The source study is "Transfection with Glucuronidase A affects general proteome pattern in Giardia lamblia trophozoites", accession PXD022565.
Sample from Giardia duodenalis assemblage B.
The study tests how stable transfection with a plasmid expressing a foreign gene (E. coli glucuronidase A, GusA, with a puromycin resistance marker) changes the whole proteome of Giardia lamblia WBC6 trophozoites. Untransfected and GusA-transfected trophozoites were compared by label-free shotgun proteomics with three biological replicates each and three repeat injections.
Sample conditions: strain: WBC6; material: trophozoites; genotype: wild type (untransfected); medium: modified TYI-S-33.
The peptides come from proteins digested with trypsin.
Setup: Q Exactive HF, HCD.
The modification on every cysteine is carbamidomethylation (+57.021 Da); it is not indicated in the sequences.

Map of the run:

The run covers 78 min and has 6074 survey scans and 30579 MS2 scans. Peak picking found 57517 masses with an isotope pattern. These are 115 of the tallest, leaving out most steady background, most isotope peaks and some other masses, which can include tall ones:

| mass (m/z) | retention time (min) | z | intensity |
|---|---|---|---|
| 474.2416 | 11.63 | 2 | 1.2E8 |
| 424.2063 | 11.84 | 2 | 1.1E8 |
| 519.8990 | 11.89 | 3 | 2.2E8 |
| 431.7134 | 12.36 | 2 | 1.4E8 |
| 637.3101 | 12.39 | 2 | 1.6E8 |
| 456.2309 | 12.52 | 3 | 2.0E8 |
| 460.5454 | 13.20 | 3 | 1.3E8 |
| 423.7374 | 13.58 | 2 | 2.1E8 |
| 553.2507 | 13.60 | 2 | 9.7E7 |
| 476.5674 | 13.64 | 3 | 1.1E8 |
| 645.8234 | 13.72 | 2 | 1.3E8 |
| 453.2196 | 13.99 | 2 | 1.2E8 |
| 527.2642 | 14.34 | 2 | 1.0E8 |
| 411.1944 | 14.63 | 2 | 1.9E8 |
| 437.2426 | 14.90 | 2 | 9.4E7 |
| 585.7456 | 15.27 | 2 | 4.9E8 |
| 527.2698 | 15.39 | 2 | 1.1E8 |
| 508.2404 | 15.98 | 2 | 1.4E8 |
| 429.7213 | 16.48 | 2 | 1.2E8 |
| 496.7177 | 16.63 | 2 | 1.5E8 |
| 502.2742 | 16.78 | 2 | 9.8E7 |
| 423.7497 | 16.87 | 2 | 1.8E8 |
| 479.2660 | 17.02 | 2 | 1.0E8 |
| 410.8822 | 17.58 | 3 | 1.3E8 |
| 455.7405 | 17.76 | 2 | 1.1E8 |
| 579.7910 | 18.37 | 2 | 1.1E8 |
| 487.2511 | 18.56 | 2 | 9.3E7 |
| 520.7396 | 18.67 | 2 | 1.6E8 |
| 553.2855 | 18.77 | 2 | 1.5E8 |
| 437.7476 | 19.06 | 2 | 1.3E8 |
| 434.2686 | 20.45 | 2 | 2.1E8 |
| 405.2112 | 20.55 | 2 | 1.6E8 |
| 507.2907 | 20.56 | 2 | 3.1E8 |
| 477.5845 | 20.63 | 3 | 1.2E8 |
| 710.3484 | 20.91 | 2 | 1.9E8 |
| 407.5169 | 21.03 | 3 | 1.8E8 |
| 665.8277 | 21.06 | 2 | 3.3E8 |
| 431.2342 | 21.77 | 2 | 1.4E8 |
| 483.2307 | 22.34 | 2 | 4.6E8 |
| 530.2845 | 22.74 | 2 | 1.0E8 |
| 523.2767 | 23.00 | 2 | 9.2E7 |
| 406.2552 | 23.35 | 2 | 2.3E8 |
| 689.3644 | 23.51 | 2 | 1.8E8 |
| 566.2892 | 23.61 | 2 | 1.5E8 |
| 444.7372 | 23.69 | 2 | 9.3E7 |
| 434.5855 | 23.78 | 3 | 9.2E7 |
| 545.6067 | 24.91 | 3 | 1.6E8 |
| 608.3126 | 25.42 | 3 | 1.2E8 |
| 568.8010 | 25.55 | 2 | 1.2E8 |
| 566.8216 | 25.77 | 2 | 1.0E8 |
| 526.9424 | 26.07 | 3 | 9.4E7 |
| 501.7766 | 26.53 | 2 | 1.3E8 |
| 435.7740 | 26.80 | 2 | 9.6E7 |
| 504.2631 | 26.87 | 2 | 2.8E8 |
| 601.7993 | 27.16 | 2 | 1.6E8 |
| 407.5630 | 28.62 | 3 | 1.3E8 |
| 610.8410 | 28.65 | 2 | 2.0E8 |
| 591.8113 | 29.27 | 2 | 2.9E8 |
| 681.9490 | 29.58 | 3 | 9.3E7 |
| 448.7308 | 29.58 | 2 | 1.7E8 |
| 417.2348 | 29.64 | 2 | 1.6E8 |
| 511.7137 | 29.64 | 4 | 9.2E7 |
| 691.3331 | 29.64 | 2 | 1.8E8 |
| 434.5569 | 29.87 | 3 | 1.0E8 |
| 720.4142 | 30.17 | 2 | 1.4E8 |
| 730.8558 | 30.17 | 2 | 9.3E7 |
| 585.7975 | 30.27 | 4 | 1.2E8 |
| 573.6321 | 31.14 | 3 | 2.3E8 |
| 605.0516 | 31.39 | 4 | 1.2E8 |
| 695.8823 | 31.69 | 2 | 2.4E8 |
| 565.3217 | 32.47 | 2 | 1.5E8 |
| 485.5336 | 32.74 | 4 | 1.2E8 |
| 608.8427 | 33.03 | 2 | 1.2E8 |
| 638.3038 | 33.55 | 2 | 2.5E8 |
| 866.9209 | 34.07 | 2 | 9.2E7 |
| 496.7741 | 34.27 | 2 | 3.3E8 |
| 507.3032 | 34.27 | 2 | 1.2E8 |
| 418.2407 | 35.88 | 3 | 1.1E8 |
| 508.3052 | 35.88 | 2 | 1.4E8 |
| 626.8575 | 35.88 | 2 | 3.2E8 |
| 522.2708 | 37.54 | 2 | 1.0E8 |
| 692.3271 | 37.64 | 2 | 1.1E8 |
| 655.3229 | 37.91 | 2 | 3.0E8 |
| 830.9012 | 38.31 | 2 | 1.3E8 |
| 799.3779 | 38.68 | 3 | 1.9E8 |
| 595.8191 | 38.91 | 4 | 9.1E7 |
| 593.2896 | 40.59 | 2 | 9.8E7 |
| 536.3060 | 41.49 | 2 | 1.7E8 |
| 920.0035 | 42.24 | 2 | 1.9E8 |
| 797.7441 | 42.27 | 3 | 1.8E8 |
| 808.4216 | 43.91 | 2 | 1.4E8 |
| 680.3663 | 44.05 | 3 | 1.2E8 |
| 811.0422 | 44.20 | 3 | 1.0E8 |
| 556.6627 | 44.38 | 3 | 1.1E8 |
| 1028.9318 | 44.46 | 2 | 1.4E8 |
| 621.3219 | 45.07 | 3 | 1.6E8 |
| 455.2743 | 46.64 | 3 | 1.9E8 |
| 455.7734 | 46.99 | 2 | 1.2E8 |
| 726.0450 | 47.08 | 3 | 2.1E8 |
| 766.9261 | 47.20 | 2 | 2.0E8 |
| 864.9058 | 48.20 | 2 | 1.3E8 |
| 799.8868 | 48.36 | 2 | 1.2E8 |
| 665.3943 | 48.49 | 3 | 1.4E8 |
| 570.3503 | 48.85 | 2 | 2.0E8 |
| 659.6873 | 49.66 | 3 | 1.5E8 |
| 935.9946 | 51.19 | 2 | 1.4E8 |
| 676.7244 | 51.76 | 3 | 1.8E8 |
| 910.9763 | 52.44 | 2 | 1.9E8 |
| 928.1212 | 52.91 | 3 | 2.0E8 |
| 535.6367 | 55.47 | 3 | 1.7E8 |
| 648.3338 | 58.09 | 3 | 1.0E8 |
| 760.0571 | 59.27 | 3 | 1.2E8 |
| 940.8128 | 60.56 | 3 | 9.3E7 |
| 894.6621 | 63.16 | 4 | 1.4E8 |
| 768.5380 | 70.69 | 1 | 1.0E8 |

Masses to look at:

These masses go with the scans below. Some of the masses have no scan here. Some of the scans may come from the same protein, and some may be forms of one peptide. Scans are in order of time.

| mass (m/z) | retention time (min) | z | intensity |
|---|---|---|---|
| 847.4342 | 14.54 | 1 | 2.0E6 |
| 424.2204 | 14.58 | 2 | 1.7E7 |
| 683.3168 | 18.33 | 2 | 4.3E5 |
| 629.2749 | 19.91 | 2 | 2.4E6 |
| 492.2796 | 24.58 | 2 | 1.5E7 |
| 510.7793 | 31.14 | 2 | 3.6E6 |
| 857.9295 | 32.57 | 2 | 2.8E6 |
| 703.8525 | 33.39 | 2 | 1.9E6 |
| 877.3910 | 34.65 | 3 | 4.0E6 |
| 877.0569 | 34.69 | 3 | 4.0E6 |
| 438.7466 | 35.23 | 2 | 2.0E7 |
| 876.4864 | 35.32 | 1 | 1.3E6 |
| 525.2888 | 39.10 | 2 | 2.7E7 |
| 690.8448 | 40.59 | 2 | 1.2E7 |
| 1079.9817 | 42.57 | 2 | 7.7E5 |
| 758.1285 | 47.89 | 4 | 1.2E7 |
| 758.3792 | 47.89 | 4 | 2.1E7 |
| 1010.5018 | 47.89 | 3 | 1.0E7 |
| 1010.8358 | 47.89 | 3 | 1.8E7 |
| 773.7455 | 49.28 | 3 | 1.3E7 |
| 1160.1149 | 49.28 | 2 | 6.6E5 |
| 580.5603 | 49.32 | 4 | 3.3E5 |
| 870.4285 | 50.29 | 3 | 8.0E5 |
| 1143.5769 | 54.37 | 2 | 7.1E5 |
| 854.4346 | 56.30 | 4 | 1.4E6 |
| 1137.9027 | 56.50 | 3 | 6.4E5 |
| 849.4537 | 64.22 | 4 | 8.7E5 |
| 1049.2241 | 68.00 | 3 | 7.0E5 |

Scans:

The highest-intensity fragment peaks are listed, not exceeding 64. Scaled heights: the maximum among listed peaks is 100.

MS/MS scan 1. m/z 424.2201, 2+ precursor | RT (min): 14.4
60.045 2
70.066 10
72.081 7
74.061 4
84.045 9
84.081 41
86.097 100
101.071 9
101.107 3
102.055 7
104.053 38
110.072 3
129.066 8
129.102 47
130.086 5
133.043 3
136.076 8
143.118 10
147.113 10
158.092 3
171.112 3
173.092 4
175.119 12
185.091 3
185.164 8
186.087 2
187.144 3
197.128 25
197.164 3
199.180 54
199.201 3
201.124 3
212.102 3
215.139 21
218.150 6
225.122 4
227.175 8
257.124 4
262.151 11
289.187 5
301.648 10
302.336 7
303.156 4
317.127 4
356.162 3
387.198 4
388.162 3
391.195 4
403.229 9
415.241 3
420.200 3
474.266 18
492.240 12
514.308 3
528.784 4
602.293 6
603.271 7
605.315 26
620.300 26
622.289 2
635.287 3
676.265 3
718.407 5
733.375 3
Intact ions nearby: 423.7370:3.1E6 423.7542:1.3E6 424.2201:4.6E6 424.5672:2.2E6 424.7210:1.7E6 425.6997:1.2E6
Fragment matches:
84.045: immonium E-H2O
84.081: immonium K-NH3
86.097: immonium L/I
101.107: immonium K
102.055: a1
104.053: immonium M
129.102: y1-H2O
130.086: y1-NH3
147.113: y1
201.124: y2-NH3
215.139: a2
218.150: y2
225.122: b2-H2O
257.124: int. ANA
289.187: y3
303.156: y6++
317.127: int. MAN
356.162: b3-H2O
388.162: int. MANA
403.229: y4
474.266: y5
605.315: y6
Putative peptide: EIMANAAK [high, 99%]
Source protein: Acyl-CoA synthetase (NDP forming) (QR46_0154, A0A132P0I2)

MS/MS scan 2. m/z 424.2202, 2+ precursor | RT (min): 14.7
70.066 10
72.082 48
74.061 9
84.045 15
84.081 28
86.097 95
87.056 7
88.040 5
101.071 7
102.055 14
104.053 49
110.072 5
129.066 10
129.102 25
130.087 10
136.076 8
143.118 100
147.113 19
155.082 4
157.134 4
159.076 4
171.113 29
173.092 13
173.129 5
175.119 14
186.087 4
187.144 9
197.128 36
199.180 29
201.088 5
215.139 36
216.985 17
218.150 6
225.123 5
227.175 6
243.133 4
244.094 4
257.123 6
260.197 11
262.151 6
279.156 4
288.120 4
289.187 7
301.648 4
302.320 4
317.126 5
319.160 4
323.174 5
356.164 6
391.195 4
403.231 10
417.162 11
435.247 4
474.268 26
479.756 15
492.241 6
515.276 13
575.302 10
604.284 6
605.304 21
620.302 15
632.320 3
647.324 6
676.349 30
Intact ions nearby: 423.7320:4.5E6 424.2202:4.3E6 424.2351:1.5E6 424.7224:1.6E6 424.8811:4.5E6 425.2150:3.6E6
The same precursor as scan 1 and at about the same time. The peaks in common include that scan's y1, y2, y3, y4, y5 and y6.
Fragment matches:
84.045: immonium E-H2O
84.081: immonium K-NH3
86.097: immonium L/I
87.056: immonium N
102.055: a1
104.053: immonium M
129.102: y1-H2O
130.087: y1-NH3
147.113: y1
215.139: a2
218.150: y2
225.123: b2-H2O
243.133: b2
257.123: int. ANA
289.187: y3
317.126: int. MAN
356.164: b3-H2O
403.231: y4
474.268: y5
605.304: y6
Putative peptide: EIMANAAK [high, 99%]
Source protein: Acyl-CoA synthetase (NDP forming) (QR46_0154, A0A132P0I2)

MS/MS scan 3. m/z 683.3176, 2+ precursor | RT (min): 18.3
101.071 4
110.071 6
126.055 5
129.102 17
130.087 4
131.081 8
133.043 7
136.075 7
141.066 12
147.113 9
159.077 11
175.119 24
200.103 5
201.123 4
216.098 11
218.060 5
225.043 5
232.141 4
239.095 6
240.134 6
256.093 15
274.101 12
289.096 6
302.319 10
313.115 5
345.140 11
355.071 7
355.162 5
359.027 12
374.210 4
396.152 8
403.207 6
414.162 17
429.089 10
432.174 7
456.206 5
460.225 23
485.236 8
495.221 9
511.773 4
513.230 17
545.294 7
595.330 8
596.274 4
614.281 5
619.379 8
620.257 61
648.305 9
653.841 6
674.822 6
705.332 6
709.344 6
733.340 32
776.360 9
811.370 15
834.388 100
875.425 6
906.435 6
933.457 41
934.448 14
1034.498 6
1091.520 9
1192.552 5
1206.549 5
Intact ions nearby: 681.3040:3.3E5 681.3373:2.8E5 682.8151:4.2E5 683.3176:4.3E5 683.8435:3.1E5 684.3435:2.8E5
Fragment matches:
131.081: a2
133.043: immonium C(cam)
141.066: b2-H2O
159.077: b2
175.119: y1
201.123: int. TV
218.060: int. CG
232.141: y2
256.093: b3-H2O
274.101: b3
313.115: b4-H2O
403.207: y4
414.162: b5-H2O
432.174: b5
460.225: y5
513.230: b6-H2O
614.281: b7-H2O
620.257: y6
733.340: y7
834.388: y8
933.457: y9
1034.498: y10
1091.520: y11
1206.549: y12
Putative peptide: GTDGTVTICGGNGR at M+1 [high, 99%]

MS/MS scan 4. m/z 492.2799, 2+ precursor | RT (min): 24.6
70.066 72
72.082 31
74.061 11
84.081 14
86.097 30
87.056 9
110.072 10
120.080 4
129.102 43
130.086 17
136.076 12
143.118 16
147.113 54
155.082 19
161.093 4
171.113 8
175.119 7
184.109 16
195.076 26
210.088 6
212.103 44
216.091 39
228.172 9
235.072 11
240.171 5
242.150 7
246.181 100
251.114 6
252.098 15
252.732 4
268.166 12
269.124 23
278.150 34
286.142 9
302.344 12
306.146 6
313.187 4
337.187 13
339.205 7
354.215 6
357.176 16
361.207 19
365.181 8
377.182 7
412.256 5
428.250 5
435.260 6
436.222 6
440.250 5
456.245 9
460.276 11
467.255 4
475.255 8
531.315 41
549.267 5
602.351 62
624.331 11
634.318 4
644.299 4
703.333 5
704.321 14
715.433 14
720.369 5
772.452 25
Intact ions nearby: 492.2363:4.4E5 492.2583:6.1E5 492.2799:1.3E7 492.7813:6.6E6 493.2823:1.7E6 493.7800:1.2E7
Fragment matches:
70.066: immonium P
72.082: immonium V
84.081: immonium K-NH3
86.097: immonium L/I
87.056: a1
129.102: y1-H2O
130.086: y1-NH3
143.118: int. GI-CO
147.113: y1
155.082: int. PG
171.113: int. GI
184.109: a2
195.076: b2-NH3
212.103: b2
228.172: y2-H2O
242.150: int. GIA
246.181: y2
251.114: b3-H2O
252.098: b3-NH3
268.166: int. PGI
269.124: b3
286.142: int. AVD
313.187: int. GIAA
339.205: int. PGIA
357.176: int. AAVD
361.207: y3
365.181: b4-NH3
435.260: y9++
436.222: b5-NH3
460.276: y4
531.315: y5
602.351: y6
715.433: y7
720.369: b8-H2O
772.452: y8
Putative peptide: NPGIAAVDVK [high, 99%]
Source protein: Acyl-CoA synthetase (NDP forming) (QR46_0154, A0A132P0I2)

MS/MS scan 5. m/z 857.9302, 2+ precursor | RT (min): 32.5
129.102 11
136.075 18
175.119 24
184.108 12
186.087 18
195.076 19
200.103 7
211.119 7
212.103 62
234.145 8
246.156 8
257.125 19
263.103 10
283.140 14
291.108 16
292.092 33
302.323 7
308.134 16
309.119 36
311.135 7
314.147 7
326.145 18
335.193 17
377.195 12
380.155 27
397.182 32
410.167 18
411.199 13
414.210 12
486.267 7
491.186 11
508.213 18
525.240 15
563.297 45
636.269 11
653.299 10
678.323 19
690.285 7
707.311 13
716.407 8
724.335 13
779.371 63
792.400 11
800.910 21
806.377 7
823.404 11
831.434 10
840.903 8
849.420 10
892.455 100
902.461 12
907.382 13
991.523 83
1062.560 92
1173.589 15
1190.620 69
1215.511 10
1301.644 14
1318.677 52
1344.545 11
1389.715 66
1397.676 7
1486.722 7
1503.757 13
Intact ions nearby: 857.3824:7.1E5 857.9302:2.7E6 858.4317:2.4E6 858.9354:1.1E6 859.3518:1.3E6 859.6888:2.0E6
Fragment matches:
175.119: y1
184.108: a2
186.087: int. NA
195.076: b2-NH3
200.103: int. AQ
212.103: b2
246.156: y2
257.125: int. QQ
283.140: int. PNA
308.134: b3-H2O
309.119: b3-NH3
314.147: int. NAQ
326.145: b3
377.195: y3
380.155: b4-NH3
397.182: b4
411.199: int. PNAQ
508.213: b5-NH3
525.240: b5
563.297: y5
636.269: b6-NH3
653.299: b6
678.323: y6
707.311: b7-NH3
724.335: b7
779.371: y7
792.400: y15-NH3++
800.910: y15++
806.377: b8-NH3
823.404: b8
849.420: parent-NH3++
892.455: y8
991.523: y9
1062.560: y10
1173.589: y11-NH3
1190.620: y11
1301.644: y12-NH3
1318.677: y12
1389.715: y13
1486.722: y14-NH3
1503.757: y14
Putative peptide: NPNAQQAVITDSVMAR [high, 99%]

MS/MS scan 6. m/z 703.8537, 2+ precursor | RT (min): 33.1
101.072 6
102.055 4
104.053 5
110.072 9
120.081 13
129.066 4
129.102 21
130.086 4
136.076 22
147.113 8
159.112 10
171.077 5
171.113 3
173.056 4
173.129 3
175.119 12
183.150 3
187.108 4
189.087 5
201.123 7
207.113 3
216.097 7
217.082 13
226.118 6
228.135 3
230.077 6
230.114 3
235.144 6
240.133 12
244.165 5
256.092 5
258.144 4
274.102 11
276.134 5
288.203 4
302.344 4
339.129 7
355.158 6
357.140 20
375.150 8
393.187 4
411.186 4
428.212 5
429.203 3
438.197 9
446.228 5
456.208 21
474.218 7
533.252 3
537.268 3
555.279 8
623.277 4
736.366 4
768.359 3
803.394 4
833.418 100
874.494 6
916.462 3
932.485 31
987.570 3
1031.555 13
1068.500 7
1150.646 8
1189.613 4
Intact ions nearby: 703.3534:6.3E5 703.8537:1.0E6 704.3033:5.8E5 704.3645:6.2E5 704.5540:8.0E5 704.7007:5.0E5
Fragment matches:
102.055: immonium E
104.053: immonium M
173.056: int. DG
173.129: int. TV-CO
175.119: y1
189.087: a2
201.123: int. TV
217.082: b2
240.133: int. GTV-H2O
256.092: b3-H2O
258.144: int. GTV
274.102: b3
357.140: b4-H2O
375.150: b4
393.187: y3
456.208: b5-H2O
474.218: b5
555.279: b6-H2O
623.277: y5
736.366: y6
833.418: y7
932.485: y8
1031.555: y9
1189.613: y11
Putative peptide: TDGTVVPLTESMR at M+1 [high, 99%]

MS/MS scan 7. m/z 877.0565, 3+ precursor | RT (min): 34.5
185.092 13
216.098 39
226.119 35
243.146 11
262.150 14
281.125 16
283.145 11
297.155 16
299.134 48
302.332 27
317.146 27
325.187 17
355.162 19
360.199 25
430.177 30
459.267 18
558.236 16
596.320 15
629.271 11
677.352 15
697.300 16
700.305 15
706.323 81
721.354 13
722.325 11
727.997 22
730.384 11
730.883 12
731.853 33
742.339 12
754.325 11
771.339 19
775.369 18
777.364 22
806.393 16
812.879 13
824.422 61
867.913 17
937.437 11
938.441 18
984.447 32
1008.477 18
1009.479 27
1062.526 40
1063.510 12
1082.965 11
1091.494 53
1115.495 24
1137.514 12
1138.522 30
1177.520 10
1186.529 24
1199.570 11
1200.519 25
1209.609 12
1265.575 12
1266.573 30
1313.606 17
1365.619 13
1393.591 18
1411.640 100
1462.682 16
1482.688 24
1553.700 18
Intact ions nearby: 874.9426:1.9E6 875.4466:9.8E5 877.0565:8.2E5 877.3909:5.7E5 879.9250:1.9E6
Fragment matches:
185.092: int. PS
216.098: b2
226.119: int. PQ
297.155: int. APQ
299.134: b3-H2O
317.146: b3
360.199: y4
430.177: b4-H2O
459.267: y5
558.236: int. PSNMQ
629.271: int. PSNMQA
706.323: y13++
777.364: y15++
812.879: y16++
824.422: y8
984.447: y9
1091.494: y21++
1115.495: y10
1186.529: y11
1200.519: b12-H2O
1411.640: y13
1482.688: y14
Putative peptide: QSTMPSNMQAAAPQAMCPMHVAGGR [high, 98%]

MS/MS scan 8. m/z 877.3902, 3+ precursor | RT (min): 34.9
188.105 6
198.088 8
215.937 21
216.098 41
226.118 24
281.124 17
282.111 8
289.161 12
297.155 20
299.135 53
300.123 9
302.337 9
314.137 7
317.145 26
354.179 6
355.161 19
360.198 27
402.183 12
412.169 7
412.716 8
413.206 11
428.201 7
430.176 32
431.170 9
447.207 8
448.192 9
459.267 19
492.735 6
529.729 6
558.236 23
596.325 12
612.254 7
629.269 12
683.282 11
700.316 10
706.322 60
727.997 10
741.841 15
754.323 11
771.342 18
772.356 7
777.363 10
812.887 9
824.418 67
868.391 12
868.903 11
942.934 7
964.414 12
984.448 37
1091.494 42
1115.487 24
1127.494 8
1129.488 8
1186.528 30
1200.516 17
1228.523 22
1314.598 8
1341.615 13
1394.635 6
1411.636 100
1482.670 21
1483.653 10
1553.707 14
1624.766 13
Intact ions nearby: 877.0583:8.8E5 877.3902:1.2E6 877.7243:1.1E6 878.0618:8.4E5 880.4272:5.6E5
Fragment matches:
188.105: a2
198.088: b2-H2O
216.098: b2
226.118: int. PQ
289.161: y3
297.155: int. APQ
299.135: b3-H2O
300.123: b3-NH3
317.145: b3
360.198: y4
402.183: int. MQAA
412.716: y8++
430.176: b4-H2O
448.192: b4
459.267: y5
492.735: y9++
558.236: int. PSNMQ
596.325: y6
629.269: int. PSNMQA
706.322: y13++
741.841: y14++
777.363: y15++
812.887: y16++
824.418: y8
868.391: y17-NH3++
984.448: y9
1091.494: y21++
1115.487: y10
1129.488: b11-H2O
1186.528: y11
1200.516: b12-H2O
1314.598: y12
1394.635: y13-NH3
1411.636: y13
1482.670: y14
1553.707: y15
1624.766: y16
Putative peptide: QSTMPSNMQAAAPQAMCPMHVAGGR at M+1 [high, 99%]

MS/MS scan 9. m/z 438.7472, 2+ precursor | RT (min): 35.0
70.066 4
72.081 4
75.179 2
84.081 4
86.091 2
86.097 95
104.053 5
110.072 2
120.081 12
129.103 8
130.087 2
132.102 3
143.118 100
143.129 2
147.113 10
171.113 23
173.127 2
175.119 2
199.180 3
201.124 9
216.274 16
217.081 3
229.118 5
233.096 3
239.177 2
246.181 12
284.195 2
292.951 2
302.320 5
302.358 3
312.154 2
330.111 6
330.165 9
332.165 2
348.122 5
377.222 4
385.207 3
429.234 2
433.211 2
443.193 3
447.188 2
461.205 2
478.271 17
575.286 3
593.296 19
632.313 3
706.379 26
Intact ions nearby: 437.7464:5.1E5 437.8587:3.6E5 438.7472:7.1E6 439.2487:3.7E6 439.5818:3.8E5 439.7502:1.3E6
Fragment matches:
72.081: immonium V
84.081: immonium K-NH3
86.097: immonium L/I
104.053: immonium M
129.103: y1-H2O
130.087: y1-NH3
143.118: a2
147.113: y1
171.113: b2
201.124: int. LD-CO
217.081: int. DT
229.118: int. LD
233.096: int. TM
246.181: y2
284.195: b3
312.154: int. LDT-H2O
330.111: int. DTM-H2O
330.165: int. LDT
332.165: int. TMV
348.122: int. DTM
377.222: y3
447.188: int. DTMV
461.205: int. LDTM
478.271: y4
575.286: y5-H2O
593.296: y5
706.379: y6
Putative peptide: GLLDTMVK [high, 99%]
Source protein: Acyl-CoA synthetase (NDP forming) (QR46_0154, A0A132P0I2)

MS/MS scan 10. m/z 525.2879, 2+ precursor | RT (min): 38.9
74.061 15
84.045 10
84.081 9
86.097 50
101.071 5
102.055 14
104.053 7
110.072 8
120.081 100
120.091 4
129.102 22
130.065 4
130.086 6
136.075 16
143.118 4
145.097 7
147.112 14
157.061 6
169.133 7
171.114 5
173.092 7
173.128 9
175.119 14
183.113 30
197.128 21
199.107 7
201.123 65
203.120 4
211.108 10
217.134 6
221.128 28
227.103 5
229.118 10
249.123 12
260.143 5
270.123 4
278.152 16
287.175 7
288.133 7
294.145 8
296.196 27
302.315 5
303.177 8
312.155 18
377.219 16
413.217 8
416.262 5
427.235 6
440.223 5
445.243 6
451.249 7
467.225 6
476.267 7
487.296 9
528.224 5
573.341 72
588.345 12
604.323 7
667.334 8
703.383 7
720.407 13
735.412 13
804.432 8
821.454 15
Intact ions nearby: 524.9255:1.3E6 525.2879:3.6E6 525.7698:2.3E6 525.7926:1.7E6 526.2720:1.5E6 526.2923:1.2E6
Fragment matches:
74.061: immonium T
84.045: immonium E-H2O
84.081: immonium K-NH3
102.055: a1
104.053: immonium M
120.081: immonium F
129.102: y1-H2O
130.086: y1-NH3
147.112: y1
169.133: int. PV-CO
197.128: int. PV
201.123: a2
211.108: b2-H2O
221.128: int. TF-CO
229.118: b2
249.123: int. TF
260.143: y2-H2O
278.152: y2
287.175: y5++
296.196: int. PVV
312.155: b3-H2O
377.219: y3
427.235: int. PVVM
445.243: int. VTFP
573.341: y5
703.383: y6-NH3
720.407: y6
804.432: y7-NH3
821.454: y7
Putative peptide: EVTFPVVMK [high, 99%]
Source protein: Acyl-CoA synthetase (NDP forming) (QR46_0154, A0A132P0I2)
Probable co-eluting peptide: EWFTAIGAR, 2+, precursor 525.77. Ions: y1 175.119, y3 303.177, y4 416.262, y5 487.296, y6 588.345, y7 735.412

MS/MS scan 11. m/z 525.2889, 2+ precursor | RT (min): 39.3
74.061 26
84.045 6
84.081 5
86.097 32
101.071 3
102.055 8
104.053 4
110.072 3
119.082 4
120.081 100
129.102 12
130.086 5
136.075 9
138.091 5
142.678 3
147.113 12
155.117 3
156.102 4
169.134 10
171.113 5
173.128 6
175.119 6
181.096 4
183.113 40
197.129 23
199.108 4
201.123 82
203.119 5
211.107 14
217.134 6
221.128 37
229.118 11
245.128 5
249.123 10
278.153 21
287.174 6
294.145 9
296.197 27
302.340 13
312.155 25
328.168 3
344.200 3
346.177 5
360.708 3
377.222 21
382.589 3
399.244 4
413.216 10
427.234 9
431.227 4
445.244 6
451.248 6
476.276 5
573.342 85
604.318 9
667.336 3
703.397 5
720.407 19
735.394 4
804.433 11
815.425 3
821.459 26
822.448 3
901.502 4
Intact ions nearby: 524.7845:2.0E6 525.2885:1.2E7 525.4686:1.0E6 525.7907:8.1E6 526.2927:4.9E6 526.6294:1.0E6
Same precursor as scan 10 and at about the same time. The peaks in common include that scan's b2, y1, y2, y3, y5, y5++, y6 and y7.
Fragment matches:
74.061: immonium T
84.045: immonium E-H2O
84.081: immonium K-NH3
102.055: a1
104.053: immonium M
120.081: immonium F
129.102: y1-H2O
130.086: y1-NH3
147.113: y1
169.134: int. PV-CO
197.129: int. PV
201.123: a2
211.107: b2-H2O
217.134: int. FP-CO
221.128: int. TF-CO
229.118: b2
245.128: int. FP
249.123: int. TF
278.153: y2
287.174: y5++
296.197: int. PVV
312.155: b3-H2O
328.168: int. TFP-H2O
346.177: int. TFP
360.708: y6++
377.222: y3
427.234: int. PVVM
445.244: int. VTFP
573.342: y5
720.407: y6
804.433: y7-NH3
821.459: y7
Putative peptide: EVTFPVVMK [high, 99%]
Source protein: Acyl-CoA synthetase (NDP forming) (QR46_0154, A0A132P0I2)

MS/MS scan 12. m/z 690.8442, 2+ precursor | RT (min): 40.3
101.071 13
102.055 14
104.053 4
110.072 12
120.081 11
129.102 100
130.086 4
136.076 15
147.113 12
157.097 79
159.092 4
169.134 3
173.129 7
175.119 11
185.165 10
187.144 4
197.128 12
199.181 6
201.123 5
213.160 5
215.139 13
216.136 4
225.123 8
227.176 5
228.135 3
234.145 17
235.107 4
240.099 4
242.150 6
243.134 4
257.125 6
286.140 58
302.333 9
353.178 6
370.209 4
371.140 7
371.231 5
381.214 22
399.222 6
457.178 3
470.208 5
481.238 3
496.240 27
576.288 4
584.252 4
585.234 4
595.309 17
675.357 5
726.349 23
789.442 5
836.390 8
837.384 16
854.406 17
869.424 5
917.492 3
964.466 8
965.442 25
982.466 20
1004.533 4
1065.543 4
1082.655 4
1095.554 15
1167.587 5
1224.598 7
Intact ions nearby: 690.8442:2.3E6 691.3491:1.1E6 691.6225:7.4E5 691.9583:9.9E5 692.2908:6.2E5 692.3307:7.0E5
Fragment matches:
101.071: immonium Q
102.055: immonium E
104.053: immonium M
120.081: immonium F
129.102: a2
130.086: y1-NH3
147.113: y1
157.097: b2
215.139: int. EI-CO
216.136: y2-H2O
225.123: int. EI-H2O
234.145: y2
235.107: int. FS
242.150: int. IQ
243.134: int. EI
257.125: int. QQ
286.140: b3
370.209: int. IQQ
371.231: a4
381.214: y3
399.222: b4
496.240: y4
595.309: y5
726.349: y6
836.390: y7-H2O
837.384: y7-NH3
854.406: y7
965.442: y8-NH3
982.466: y8
1095.554: y9
1224.598: y10
Putative peptide: GVEIQQMVDFSK [high, 99%]
Source protein: Acyl-CoA synthetase (NDP forming) (QR46_0154, A0A132P0I2)

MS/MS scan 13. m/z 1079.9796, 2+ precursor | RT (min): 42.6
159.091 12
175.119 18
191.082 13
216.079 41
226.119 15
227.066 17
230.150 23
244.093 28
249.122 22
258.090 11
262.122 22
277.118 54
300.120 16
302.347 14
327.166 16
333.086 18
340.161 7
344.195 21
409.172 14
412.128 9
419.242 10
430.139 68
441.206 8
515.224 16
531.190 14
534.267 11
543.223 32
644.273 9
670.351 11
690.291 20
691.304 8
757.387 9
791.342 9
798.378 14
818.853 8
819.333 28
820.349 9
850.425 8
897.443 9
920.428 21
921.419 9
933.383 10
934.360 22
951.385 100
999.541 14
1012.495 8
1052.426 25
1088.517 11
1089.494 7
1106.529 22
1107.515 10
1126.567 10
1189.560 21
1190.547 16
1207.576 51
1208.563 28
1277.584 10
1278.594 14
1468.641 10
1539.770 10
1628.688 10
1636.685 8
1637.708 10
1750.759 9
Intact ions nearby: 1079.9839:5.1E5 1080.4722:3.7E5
Fragment matches:
159.091: immonium W
230.150: b2
244.093: y2-H2O
327.166: b3-NH3
333.086: int. CGD
340.161: int. NPQ
344.195: b3
409.172: y3
430.139: int. PCGD
543.223: int. PCGDI
670.351: b6
690.291: int. PCGDIF
757.387: b7
818.853: b14++
933.383: y8-H2O
934.360: y8-NH3
951.385: y8
1052.426: y9
1088.517: b9-H2O
1089.494: b9-NH3
1106.529: b9
1189.560: b10-H2O
1190.547: b10-NH3
1207.576: b10
1636.685: b14
Putative peptide: TKNPQTSYWTPCGDIFEN at M+1 [fairly high, 90%]

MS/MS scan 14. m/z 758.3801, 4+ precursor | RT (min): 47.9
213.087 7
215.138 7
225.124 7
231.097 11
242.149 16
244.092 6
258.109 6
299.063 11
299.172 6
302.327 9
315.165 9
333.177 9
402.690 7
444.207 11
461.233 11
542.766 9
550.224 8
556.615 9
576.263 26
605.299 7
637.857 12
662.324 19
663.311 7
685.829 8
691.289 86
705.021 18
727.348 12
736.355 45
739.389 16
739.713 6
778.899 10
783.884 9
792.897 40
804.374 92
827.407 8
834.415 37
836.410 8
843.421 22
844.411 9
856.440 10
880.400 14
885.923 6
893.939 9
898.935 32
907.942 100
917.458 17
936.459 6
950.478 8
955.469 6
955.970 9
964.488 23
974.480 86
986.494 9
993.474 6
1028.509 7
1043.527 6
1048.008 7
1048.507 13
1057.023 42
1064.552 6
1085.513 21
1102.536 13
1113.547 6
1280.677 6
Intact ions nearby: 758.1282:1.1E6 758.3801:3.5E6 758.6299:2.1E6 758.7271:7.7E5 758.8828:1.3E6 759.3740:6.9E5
Fragment matches:
213.087: int. TE-H2O
215.138: int. TI
231.097: int. TE
242.149: int. LQ
244.092: int. EN
258.109: int. QE
299.172: int. LQG
315.165: y3-H2O
333.177: y3
402.690: y7++
444.207: y4-NH3
461.233: y4
542.766: y10-H2O++
576.263: y5
685.829: b11++
691.289: y6
705.021: b18+++
727.348: b12-H2O++
736.355: b12++
783.884: b13-H2O++
792.897: b13++
804.374: y7
834.415: b14-H2O++
843.421: b14++
844.411: y22+++
856.440: b7
898.935: b15-H2O++
907.942: b15++
917.458: y8
955.970: b16-NH3++
964.488: b16++
974.480: y9
1028.509: b17++
1048.507: b18-NH3++
1057.023: b18++
1085.513: y10-NH3
1102.536: y10
Putative peptide: KLQEELDDRENTITELQGLLDDQEGK at M+1 [high, 99%]

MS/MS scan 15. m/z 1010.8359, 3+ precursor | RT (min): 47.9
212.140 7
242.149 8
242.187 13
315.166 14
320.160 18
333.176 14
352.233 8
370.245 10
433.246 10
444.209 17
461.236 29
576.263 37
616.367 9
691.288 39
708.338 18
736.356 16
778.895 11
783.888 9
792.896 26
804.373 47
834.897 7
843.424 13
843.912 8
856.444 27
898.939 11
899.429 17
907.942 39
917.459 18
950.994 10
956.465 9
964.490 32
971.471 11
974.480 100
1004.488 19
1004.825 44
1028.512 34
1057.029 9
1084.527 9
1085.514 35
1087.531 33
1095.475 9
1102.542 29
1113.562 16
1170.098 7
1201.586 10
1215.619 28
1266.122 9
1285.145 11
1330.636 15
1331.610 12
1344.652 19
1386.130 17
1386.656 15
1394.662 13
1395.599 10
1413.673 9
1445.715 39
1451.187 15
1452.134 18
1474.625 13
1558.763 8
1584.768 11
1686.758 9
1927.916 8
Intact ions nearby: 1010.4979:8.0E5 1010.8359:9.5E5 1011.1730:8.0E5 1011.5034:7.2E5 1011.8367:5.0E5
Fragment matches:
242.149: int. LQ
242.187: b2
315.166: y3-H2O
333.176: y3
352.233: b3-H2O
370.245: b3
444.209: y4-NH3
461.236: y4
576.263: y5
691.288: y6
736.356: b12++
783.888: b13-H2O++
792.896: b13++
804.373: y7
834.897: b14-NH3++
843.424: b14++
856.444: b7
898.939: b15-H2O++
907.942: b15++
917.459: y8
956.465: y9-H2O
964.490: b16++
971.471: b8
974.480: y9
1004.488: parent-H2O+++
1004.825: parent-NH3+++
1028.512: b17++
1057.029: b18++
1084.527: y10-H2O
1085.514: y10-NH3
1087.531: y19++
1102.542: y10
1113.562: b19++
1170.098: b20++
1201.586: y21++
1215.619: y11
1266.122: y22++
1285.145: b22++
1330.636: y23++
1344.652: y12
1386.130: y24-NH3++
1394.662: y24++
1413.673: b24++
1445.715: y13
1451.187: y25++
1584.768: b13
Putative peptide: KLQEELDDRENTITELQGLLDDQEGK at M+1 [high, 99%]

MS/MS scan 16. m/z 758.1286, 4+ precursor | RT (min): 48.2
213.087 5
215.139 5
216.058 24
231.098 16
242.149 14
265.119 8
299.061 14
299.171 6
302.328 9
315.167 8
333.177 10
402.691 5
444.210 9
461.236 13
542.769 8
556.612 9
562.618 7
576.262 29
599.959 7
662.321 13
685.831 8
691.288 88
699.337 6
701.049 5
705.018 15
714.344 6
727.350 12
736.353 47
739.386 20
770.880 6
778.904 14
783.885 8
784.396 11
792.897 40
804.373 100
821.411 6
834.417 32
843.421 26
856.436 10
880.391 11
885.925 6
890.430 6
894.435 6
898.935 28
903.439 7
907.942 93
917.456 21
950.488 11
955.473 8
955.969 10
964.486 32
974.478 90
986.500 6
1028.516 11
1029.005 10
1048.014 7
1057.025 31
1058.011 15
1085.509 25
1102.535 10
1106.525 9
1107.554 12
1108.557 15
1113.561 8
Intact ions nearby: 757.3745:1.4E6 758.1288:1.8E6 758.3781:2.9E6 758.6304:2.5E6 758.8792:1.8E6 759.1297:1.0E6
Fragment matches:
213.087: int. TE-H2O
215.139: int. TI
231.098: int. TE
242.149: int. LQ
299.171: int. LQG
315.167: y3-H2O
333.177: y3
402.691: y7++
444.210: y4-NH3
461.236: y4
542.769: y10-H2O++
562.618: b14+++
576.262: y5
685.831: b11++
691.288: y6
705.018: b18+++
727.350: b12-H2O++
736.353: b12++
783.885: b13-H2O++
792.897: b13++
804.373: y7
834.417: b14-H2O++
843.421: b14++
856.436: b7
898.935: b15-H2O++
907.942: b15++
917.456: y8
955.473: b16-H2O++
955.969: b16-NH3++
964.486: b16++
974.478: y9
1028.516: b17++
1048.014: b18-H2O++
1057.025: b18++
1085.509: y10-NH3
1102.535: y10
1113.561: b19++
Putative peptide: KLQEELDDRENTITELQGLLDDQEGK [high, 99%]

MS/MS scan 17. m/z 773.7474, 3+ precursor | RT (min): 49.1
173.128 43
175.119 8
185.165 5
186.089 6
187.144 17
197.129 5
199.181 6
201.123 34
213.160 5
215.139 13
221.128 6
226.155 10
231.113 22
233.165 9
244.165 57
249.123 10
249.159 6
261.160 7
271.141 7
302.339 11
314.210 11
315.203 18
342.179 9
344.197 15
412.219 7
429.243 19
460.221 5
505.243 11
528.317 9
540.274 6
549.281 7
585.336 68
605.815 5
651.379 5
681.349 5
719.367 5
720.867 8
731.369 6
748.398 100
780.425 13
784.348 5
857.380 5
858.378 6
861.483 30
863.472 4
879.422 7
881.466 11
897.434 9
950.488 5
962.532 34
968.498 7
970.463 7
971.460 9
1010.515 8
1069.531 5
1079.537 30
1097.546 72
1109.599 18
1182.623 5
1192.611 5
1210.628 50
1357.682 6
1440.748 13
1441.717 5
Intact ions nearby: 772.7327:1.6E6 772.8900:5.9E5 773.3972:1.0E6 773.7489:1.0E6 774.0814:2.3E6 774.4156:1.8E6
Fragment matches:
173.128: a2
185.165: int. VL-CO
186.089: int. NA
187.144: int. TL-CO
197.129: int. TL-H2O
201.123: b2
213.160: int. VL
215.139: int. TL
221.128: int. FT-CO
226.155: y2-H2O
231.113: int. FT-H2O
233.165: int. IF-CO
244.165: y2
249.123: int. FT
261.160: int. IF
271.141: int. GVN
314.210: b3
315.203: y3
342.179: int. GVNA
412.219: y4-NH3
429.243: y4
528.317: y5
540.274: b10-H2O++
549.281: b10++
585.336: y6
605.815: b11++
651.379: b6
720.867: b13-H2O++
731.369: y7-NH3
748.398: y7
780.425: b7
861.483: y8
863.472: b8-H2O
881.466: b8
950.488: b9-H2O
962.532: y9
968.498: b9
1079.537: b10-H2O
1097.546: b10
1109.599: y10
1192.611: b11-H2O
1210.628: b11
1357.682: b12
1440.748: b13-H2O
Putative peptide: TVLLSHETSEIFTLYGVNAPK [high, 99%]
Source protein: Acyl-CoA synthetase (NDP forming) (QR46_0154, A0A132P0I2)

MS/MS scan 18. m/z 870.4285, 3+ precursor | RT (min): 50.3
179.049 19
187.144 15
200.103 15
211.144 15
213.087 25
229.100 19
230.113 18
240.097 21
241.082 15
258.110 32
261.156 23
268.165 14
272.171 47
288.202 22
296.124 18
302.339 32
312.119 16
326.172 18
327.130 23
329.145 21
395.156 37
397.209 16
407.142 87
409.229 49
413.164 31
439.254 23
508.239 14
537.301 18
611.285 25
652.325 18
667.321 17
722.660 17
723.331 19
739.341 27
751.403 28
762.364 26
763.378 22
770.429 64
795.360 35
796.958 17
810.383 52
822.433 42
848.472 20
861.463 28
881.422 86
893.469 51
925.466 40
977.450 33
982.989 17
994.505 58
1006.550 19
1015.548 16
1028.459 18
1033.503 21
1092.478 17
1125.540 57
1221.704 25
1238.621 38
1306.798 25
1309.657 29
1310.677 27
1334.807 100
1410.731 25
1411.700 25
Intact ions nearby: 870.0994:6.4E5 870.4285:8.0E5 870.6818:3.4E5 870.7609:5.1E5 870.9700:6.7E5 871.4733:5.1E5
Fragment matches: no ion series assigned
Putative peptide: unknown
Several fragments fit a peptide of similar m/z: QEATLTNPDNLTALMIAAQSDHPR, 3+, precursor 869.77. Ions: b2 258.110, y2 272.171, b3 329.145, y3 409.229, y5 611.285, y7 810.383, y8 881.422, y9 994.505, y10 1125.540

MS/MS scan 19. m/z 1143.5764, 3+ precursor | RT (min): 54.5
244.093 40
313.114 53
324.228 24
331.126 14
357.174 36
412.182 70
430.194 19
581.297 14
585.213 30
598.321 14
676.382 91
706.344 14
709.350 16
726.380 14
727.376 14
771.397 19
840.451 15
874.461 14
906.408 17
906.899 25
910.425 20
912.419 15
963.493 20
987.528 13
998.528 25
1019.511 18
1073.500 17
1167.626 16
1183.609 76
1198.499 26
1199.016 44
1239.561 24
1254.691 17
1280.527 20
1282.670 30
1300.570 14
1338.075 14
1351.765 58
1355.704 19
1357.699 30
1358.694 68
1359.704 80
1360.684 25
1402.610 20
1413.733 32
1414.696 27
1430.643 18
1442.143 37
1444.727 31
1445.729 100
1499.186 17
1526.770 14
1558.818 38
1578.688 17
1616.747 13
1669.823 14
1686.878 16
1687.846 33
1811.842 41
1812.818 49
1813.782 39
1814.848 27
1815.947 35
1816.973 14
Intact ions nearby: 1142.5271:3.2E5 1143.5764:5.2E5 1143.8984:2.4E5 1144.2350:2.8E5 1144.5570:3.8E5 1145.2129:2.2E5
Fragment matches:
771.397: y6
998.528: y9
1073.500: b19++
1183.609: y11
1282.670: y12
1413.733: y13
1414.696: b13
Putative peptide: TTEMIVGVNRDPTWGPM[+15.9949]IMVGQGGIYANYIK at M+1 [very low, 30%]; alternatively TTEM[+15.9949]IVGVNRDPTWGPMIMVGQGGIYANYIK at M+1 [very low, 20%]; alternatively TTEMIVGVNRDPTWGPMIM[+15.9949]VGQGGIYANYIK at M+1 [very low, 10%]
The site of the modification is ambiguous.
Source protein: Acyl-CoA synthetase (NDP forming) (QR46_0154, A0A132P0I2), if the peptide is right

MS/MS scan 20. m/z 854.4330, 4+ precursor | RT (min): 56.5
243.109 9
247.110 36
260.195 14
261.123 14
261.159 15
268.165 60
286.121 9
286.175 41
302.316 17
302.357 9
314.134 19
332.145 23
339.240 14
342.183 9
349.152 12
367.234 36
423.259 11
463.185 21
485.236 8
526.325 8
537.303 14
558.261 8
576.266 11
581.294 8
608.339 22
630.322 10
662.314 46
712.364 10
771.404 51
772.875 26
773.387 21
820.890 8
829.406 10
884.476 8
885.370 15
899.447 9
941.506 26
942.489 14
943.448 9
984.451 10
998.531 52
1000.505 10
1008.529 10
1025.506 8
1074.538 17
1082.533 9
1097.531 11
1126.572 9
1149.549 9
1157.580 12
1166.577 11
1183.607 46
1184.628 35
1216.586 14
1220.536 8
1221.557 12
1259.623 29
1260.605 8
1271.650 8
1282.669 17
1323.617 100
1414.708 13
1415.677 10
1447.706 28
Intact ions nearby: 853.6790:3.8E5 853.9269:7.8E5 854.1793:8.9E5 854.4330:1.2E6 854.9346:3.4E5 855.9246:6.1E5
Fragment matches:
243.109: int. GQG
260.195: y2
286.121: int. GPM
314.134: b3-H2O
332.145: b3
342.183: int. PMI
349.152: int. YAN
423.259: y3
463.185: b4
537.303: y4
558.261: b5-H2O
576.266: b5
608.339: y5
771.404: y6
820.890: b15-NH3++
829.406: b15++
884.476: y7
941.506: y8
943.448: b17++
998.531: y9
1126.572: y10
1166.577: y11-NH3
1183.607: y11
1216.586: b11
1282.669: y12
1414.708: b13
Putative peptide: TTEMIVGVNRDPTWGPMIMVGQGGIYANYIK at M+3 [high, 99%]
Source protein: Acyl-CoA synthetase (NDP forming) (QR46_0154, A0A132P0I2)

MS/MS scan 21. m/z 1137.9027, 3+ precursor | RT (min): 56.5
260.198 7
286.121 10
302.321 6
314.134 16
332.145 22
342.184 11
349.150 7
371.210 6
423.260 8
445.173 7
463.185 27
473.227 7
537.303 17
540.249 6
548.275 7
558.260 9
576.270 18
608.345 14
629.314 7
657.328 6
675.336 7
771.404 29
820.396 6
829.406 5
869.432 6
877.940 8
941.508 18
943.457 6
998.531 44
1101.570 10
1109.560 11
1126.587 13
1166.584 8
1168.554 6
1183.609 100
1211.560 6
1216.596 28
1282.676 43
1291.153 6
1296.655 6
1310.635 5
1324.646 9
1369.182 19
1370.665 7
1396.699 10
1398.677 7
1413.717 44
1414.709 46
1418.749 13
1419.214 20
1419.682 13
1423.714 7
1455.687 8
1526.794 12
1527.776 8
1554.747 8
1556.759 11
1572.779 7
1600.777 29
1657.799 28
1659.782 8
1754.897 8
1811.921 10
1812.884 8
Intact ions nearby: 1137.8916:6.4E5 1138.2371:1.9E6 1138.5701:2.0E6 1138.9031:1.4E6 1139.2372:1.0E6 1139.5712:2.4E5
Fragment matches:
260.198: y2
286.121: int. GPM
314.134: b3-H2O
332.145: b3
342.184: int. PMI
349.150: int. YAN
423.260: y3
445.173: b4-H2O
463.185: b4
473.227: int. PMIM
537.303: y4
548.275: a5
558.260: b5-H2O
576.270: b5
608.345: y5
629.314: int. PMIMVG
657.328: b12++
675.336: b6
771.404: y6
820.396: b15-H2O++
829.406: b15++
941.508: y8
943.457: b17++
998.531: y9
1101.570: b10
1109.560: y10-NH3
1126.587: y10
1166.584: y11-NH3
1183.609: y11
1216.596: b11
1282.676: y12
1369.182: y25++
1396.699: b13-H2O
1413.717: y13
1414.709: b13
1526.794: y14
1572.779: a14
1600.777: b14
1657.799: b15
1754.897: y16
1811.921: y17
Putative peptide: TTEMIVGVNRDPTWGPMIMVGQGGIYANYIK [high, 99%]
Source protein: Acyl-CoA synthetase (NDP forming) (QR46_0154, A0A132P0I2)

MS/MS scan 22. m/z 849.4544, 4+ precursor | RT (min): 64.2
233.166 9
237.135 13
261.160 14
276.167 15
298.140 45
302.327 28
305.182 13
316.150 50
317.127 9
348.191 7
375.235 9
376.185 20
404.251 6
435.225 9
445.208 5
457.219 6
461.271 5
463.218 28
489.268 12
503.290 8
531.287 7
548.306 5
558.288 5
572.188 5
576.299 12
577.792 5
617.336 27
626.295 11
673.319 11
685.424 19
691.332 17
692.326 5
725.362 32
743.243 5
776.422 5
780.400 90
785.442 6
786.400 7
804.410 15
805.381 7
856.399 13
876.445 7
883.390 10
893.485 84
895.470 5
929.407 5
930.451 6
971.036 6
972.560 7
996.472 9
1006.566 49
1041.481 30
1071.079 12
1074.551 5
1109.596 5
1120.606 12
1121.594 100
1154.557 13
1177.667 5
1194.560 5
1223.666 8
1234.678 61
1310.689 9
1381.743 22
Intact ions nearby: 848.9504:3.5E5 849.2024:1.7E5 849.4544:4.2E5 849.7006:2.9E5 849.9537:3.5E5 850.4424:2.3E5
Fragment matches: no ion series assigned
Putative peptide: unassigned

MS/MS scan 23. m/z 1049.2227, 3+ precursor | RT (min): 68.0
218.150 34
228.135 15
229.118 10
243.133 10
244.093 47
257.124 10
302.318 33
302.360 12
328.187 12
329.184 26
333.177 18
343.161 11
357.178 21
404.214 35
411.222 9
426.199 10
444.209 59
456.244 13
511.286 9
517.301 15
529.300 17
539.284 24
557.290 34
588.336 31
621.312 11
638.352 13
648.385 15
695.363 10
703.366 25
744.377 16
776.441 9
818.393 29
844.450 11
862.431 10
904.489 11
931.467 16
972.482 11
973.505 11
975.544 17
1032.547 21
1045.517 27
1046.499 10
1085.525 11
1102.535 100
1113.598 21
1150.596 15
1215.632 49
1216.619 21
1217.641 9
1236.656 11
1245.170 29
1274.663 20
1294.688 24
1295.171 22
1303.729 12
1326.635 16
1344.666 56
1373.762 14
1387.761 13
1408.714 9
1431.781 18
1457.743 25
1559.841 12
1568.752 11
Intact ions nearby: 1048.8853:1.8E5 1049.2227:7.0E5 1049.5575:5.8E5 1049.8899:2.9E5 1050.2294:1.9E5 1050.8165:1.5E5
Fragment matches:
218.150: y2
228.135: int. VQ
229.118: int. DI
243.133: int. IE
244.093: int. QD
257.124: int. QQ
328.187: int. DIV
329.184: b3
333.177: y3
343.161: int. VQD
357.178: int. QDI
404.214: y4
426.199: b4-H2O
444.209: b4
456.244: int. VQDI
517.301: y5
529.300: a5
539.284: b5-H2O
557.290: b5
588.336: y6
638.352: b6-H2O
695.363: b7-H2O
703.366: y7
818.393: y8
844.450: b15++
931.467: y9
1045.517: y10
1085.525: y11-NH3
1102.535: y11
1215.632: y12
1216.619: y22++
1236.656: y23-NH3++
1245.170: y23++
1294.688: y24++
1303.729: b12
1326.635: y13-H2O
1344.666: y13
1431.781: b13
1457.743: y14
1559.841: b14
1568.752: y15-NH3
Putative peptide: TVQDIVGLIQHVQQQIELGNLDDALADAK at M+1 [high, 99%]

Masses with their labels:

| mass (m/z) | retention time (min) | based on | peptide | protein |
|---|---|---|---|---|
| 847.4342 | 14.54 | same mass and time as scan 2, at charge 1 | EIMANAAK | Acyl-CoA synthetase (NDP forming) (A0A132P0I2) |
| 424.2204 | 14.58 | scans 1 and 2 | EIMANAAK | Acyl-CoA synthetase (NDP forming) (A0A132P0I2) |
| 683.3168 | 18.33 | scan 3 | GTDGTVTICGGNGR at M+1 | - |
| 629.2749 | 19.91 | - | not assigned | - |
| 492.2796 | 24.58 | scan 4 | NPGIAAVDVK | Acyl-CoA synthetase (NDP forming) (A0A132P0I2) |
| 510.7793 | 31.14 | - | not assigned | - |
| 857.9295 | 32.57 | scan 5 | NPNAQQAVITDSVMAR | - |
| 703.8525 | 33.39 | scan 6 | TDGTVVPLTESMR at M+1 | - |
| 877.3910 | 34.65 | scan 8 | QSTMPSNMQAAAPQAMCPMHVAGGR at M+1 | - |
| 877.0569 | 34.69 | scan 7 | QSTMPSNMQAAAPQAMCPMHVAGGR | - |
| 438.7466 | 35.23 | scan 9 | GLLDTMVK | Acyl-CoA synthetase (NDP forming) (A0A132P0I2) |
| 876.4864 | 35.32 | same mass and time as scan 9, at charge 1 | GLLDTMVK | Acyl-CoA synthetase (NDP forming) (A0A132P0I2) |
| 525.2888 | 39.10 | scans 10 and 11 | EVTFPVVMK | Acyl-CoA synthetase (NDP forming) (A0A132P0I2) |
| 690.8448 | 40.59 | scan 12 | GVEIQQMVDFSK | Acyl-CoA synthetase (NDP forming) (A0A132P0I2) |
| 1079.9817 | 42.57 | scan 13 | TKNPQTSYWTPCGDIFEN at M+1 | - |
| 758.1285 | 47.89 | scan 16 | KLQEELDDRENTITELQGLLDDQEGK | - |
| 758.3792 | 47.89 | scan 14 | KLQEELDDRENTITELQGLLDDQEGK at M+1 | - |
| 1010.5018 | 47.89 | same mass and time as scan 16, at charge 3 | KLQEELDDRENTITELQGLLDDQEGK | - |
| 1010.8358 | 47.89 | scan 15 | KLQEELDDRENTITELQGLLDDQEGK at M+1 | - |
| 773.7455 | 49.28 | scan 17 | TVLLSHETSEIFTLYGVNAPK | Acyl-CoA synthetase (NDP forming) (A0A132P0I2) |
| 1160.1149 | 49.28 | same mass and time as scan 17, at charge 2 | TVLLSHETSEIFTLYGVNAPK | Acyl-CoA synthetase (NDP forming) (A0A132P0I2) |
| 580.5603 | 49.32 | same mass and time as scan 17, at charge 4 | TVLLSHETSEIFTLYGVNAPK | Acyl-CoA synthetase (NDP forming) (A0A132P0I2) |
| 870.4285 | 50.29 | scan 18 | not assigned | - |
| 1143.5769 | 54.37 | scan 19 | TTEMIVGVNRDPTWGPM[+15.9949]IMVGQGGIYANYIK at M+1 (only a guess) | Acyl-CoA synthetase (NDP forming) (A0A132P0I2), if the peptide is right |
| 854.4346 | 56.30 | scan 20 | TTEMIVGVNRDPTWGPMIMVGQGGIYANYIK at M+3 | Acyl-CoA synthetase (NDP forming) (A0A132P0I2) |
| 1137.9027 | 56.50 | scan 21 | TTEMIVGVNRDPTWGPMIMVGQGGIYANYIK | Acyl-CoA synthetase (NDP forming) (A0A132P0I2) |
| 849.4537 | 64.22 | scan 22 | not assigned | - |
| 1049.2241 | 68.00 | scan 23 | TVQDIVGLIQHVQQQIELGNLDDALADAK at M+1 | - |

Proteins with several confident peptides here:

- Scans 1, 2, 4, 9, 10, 11, 12, 17, 20 and 21: 7 peptides of Acyl-CoA synthetase (NDP forming) (QR46_0154, A0A132P0I2). These scans cover residues 486-506, 522-530, 561-568, 578-589, 593-623, 664-671 and 701-710 of its 715 residues. Scan 19 may belong here too.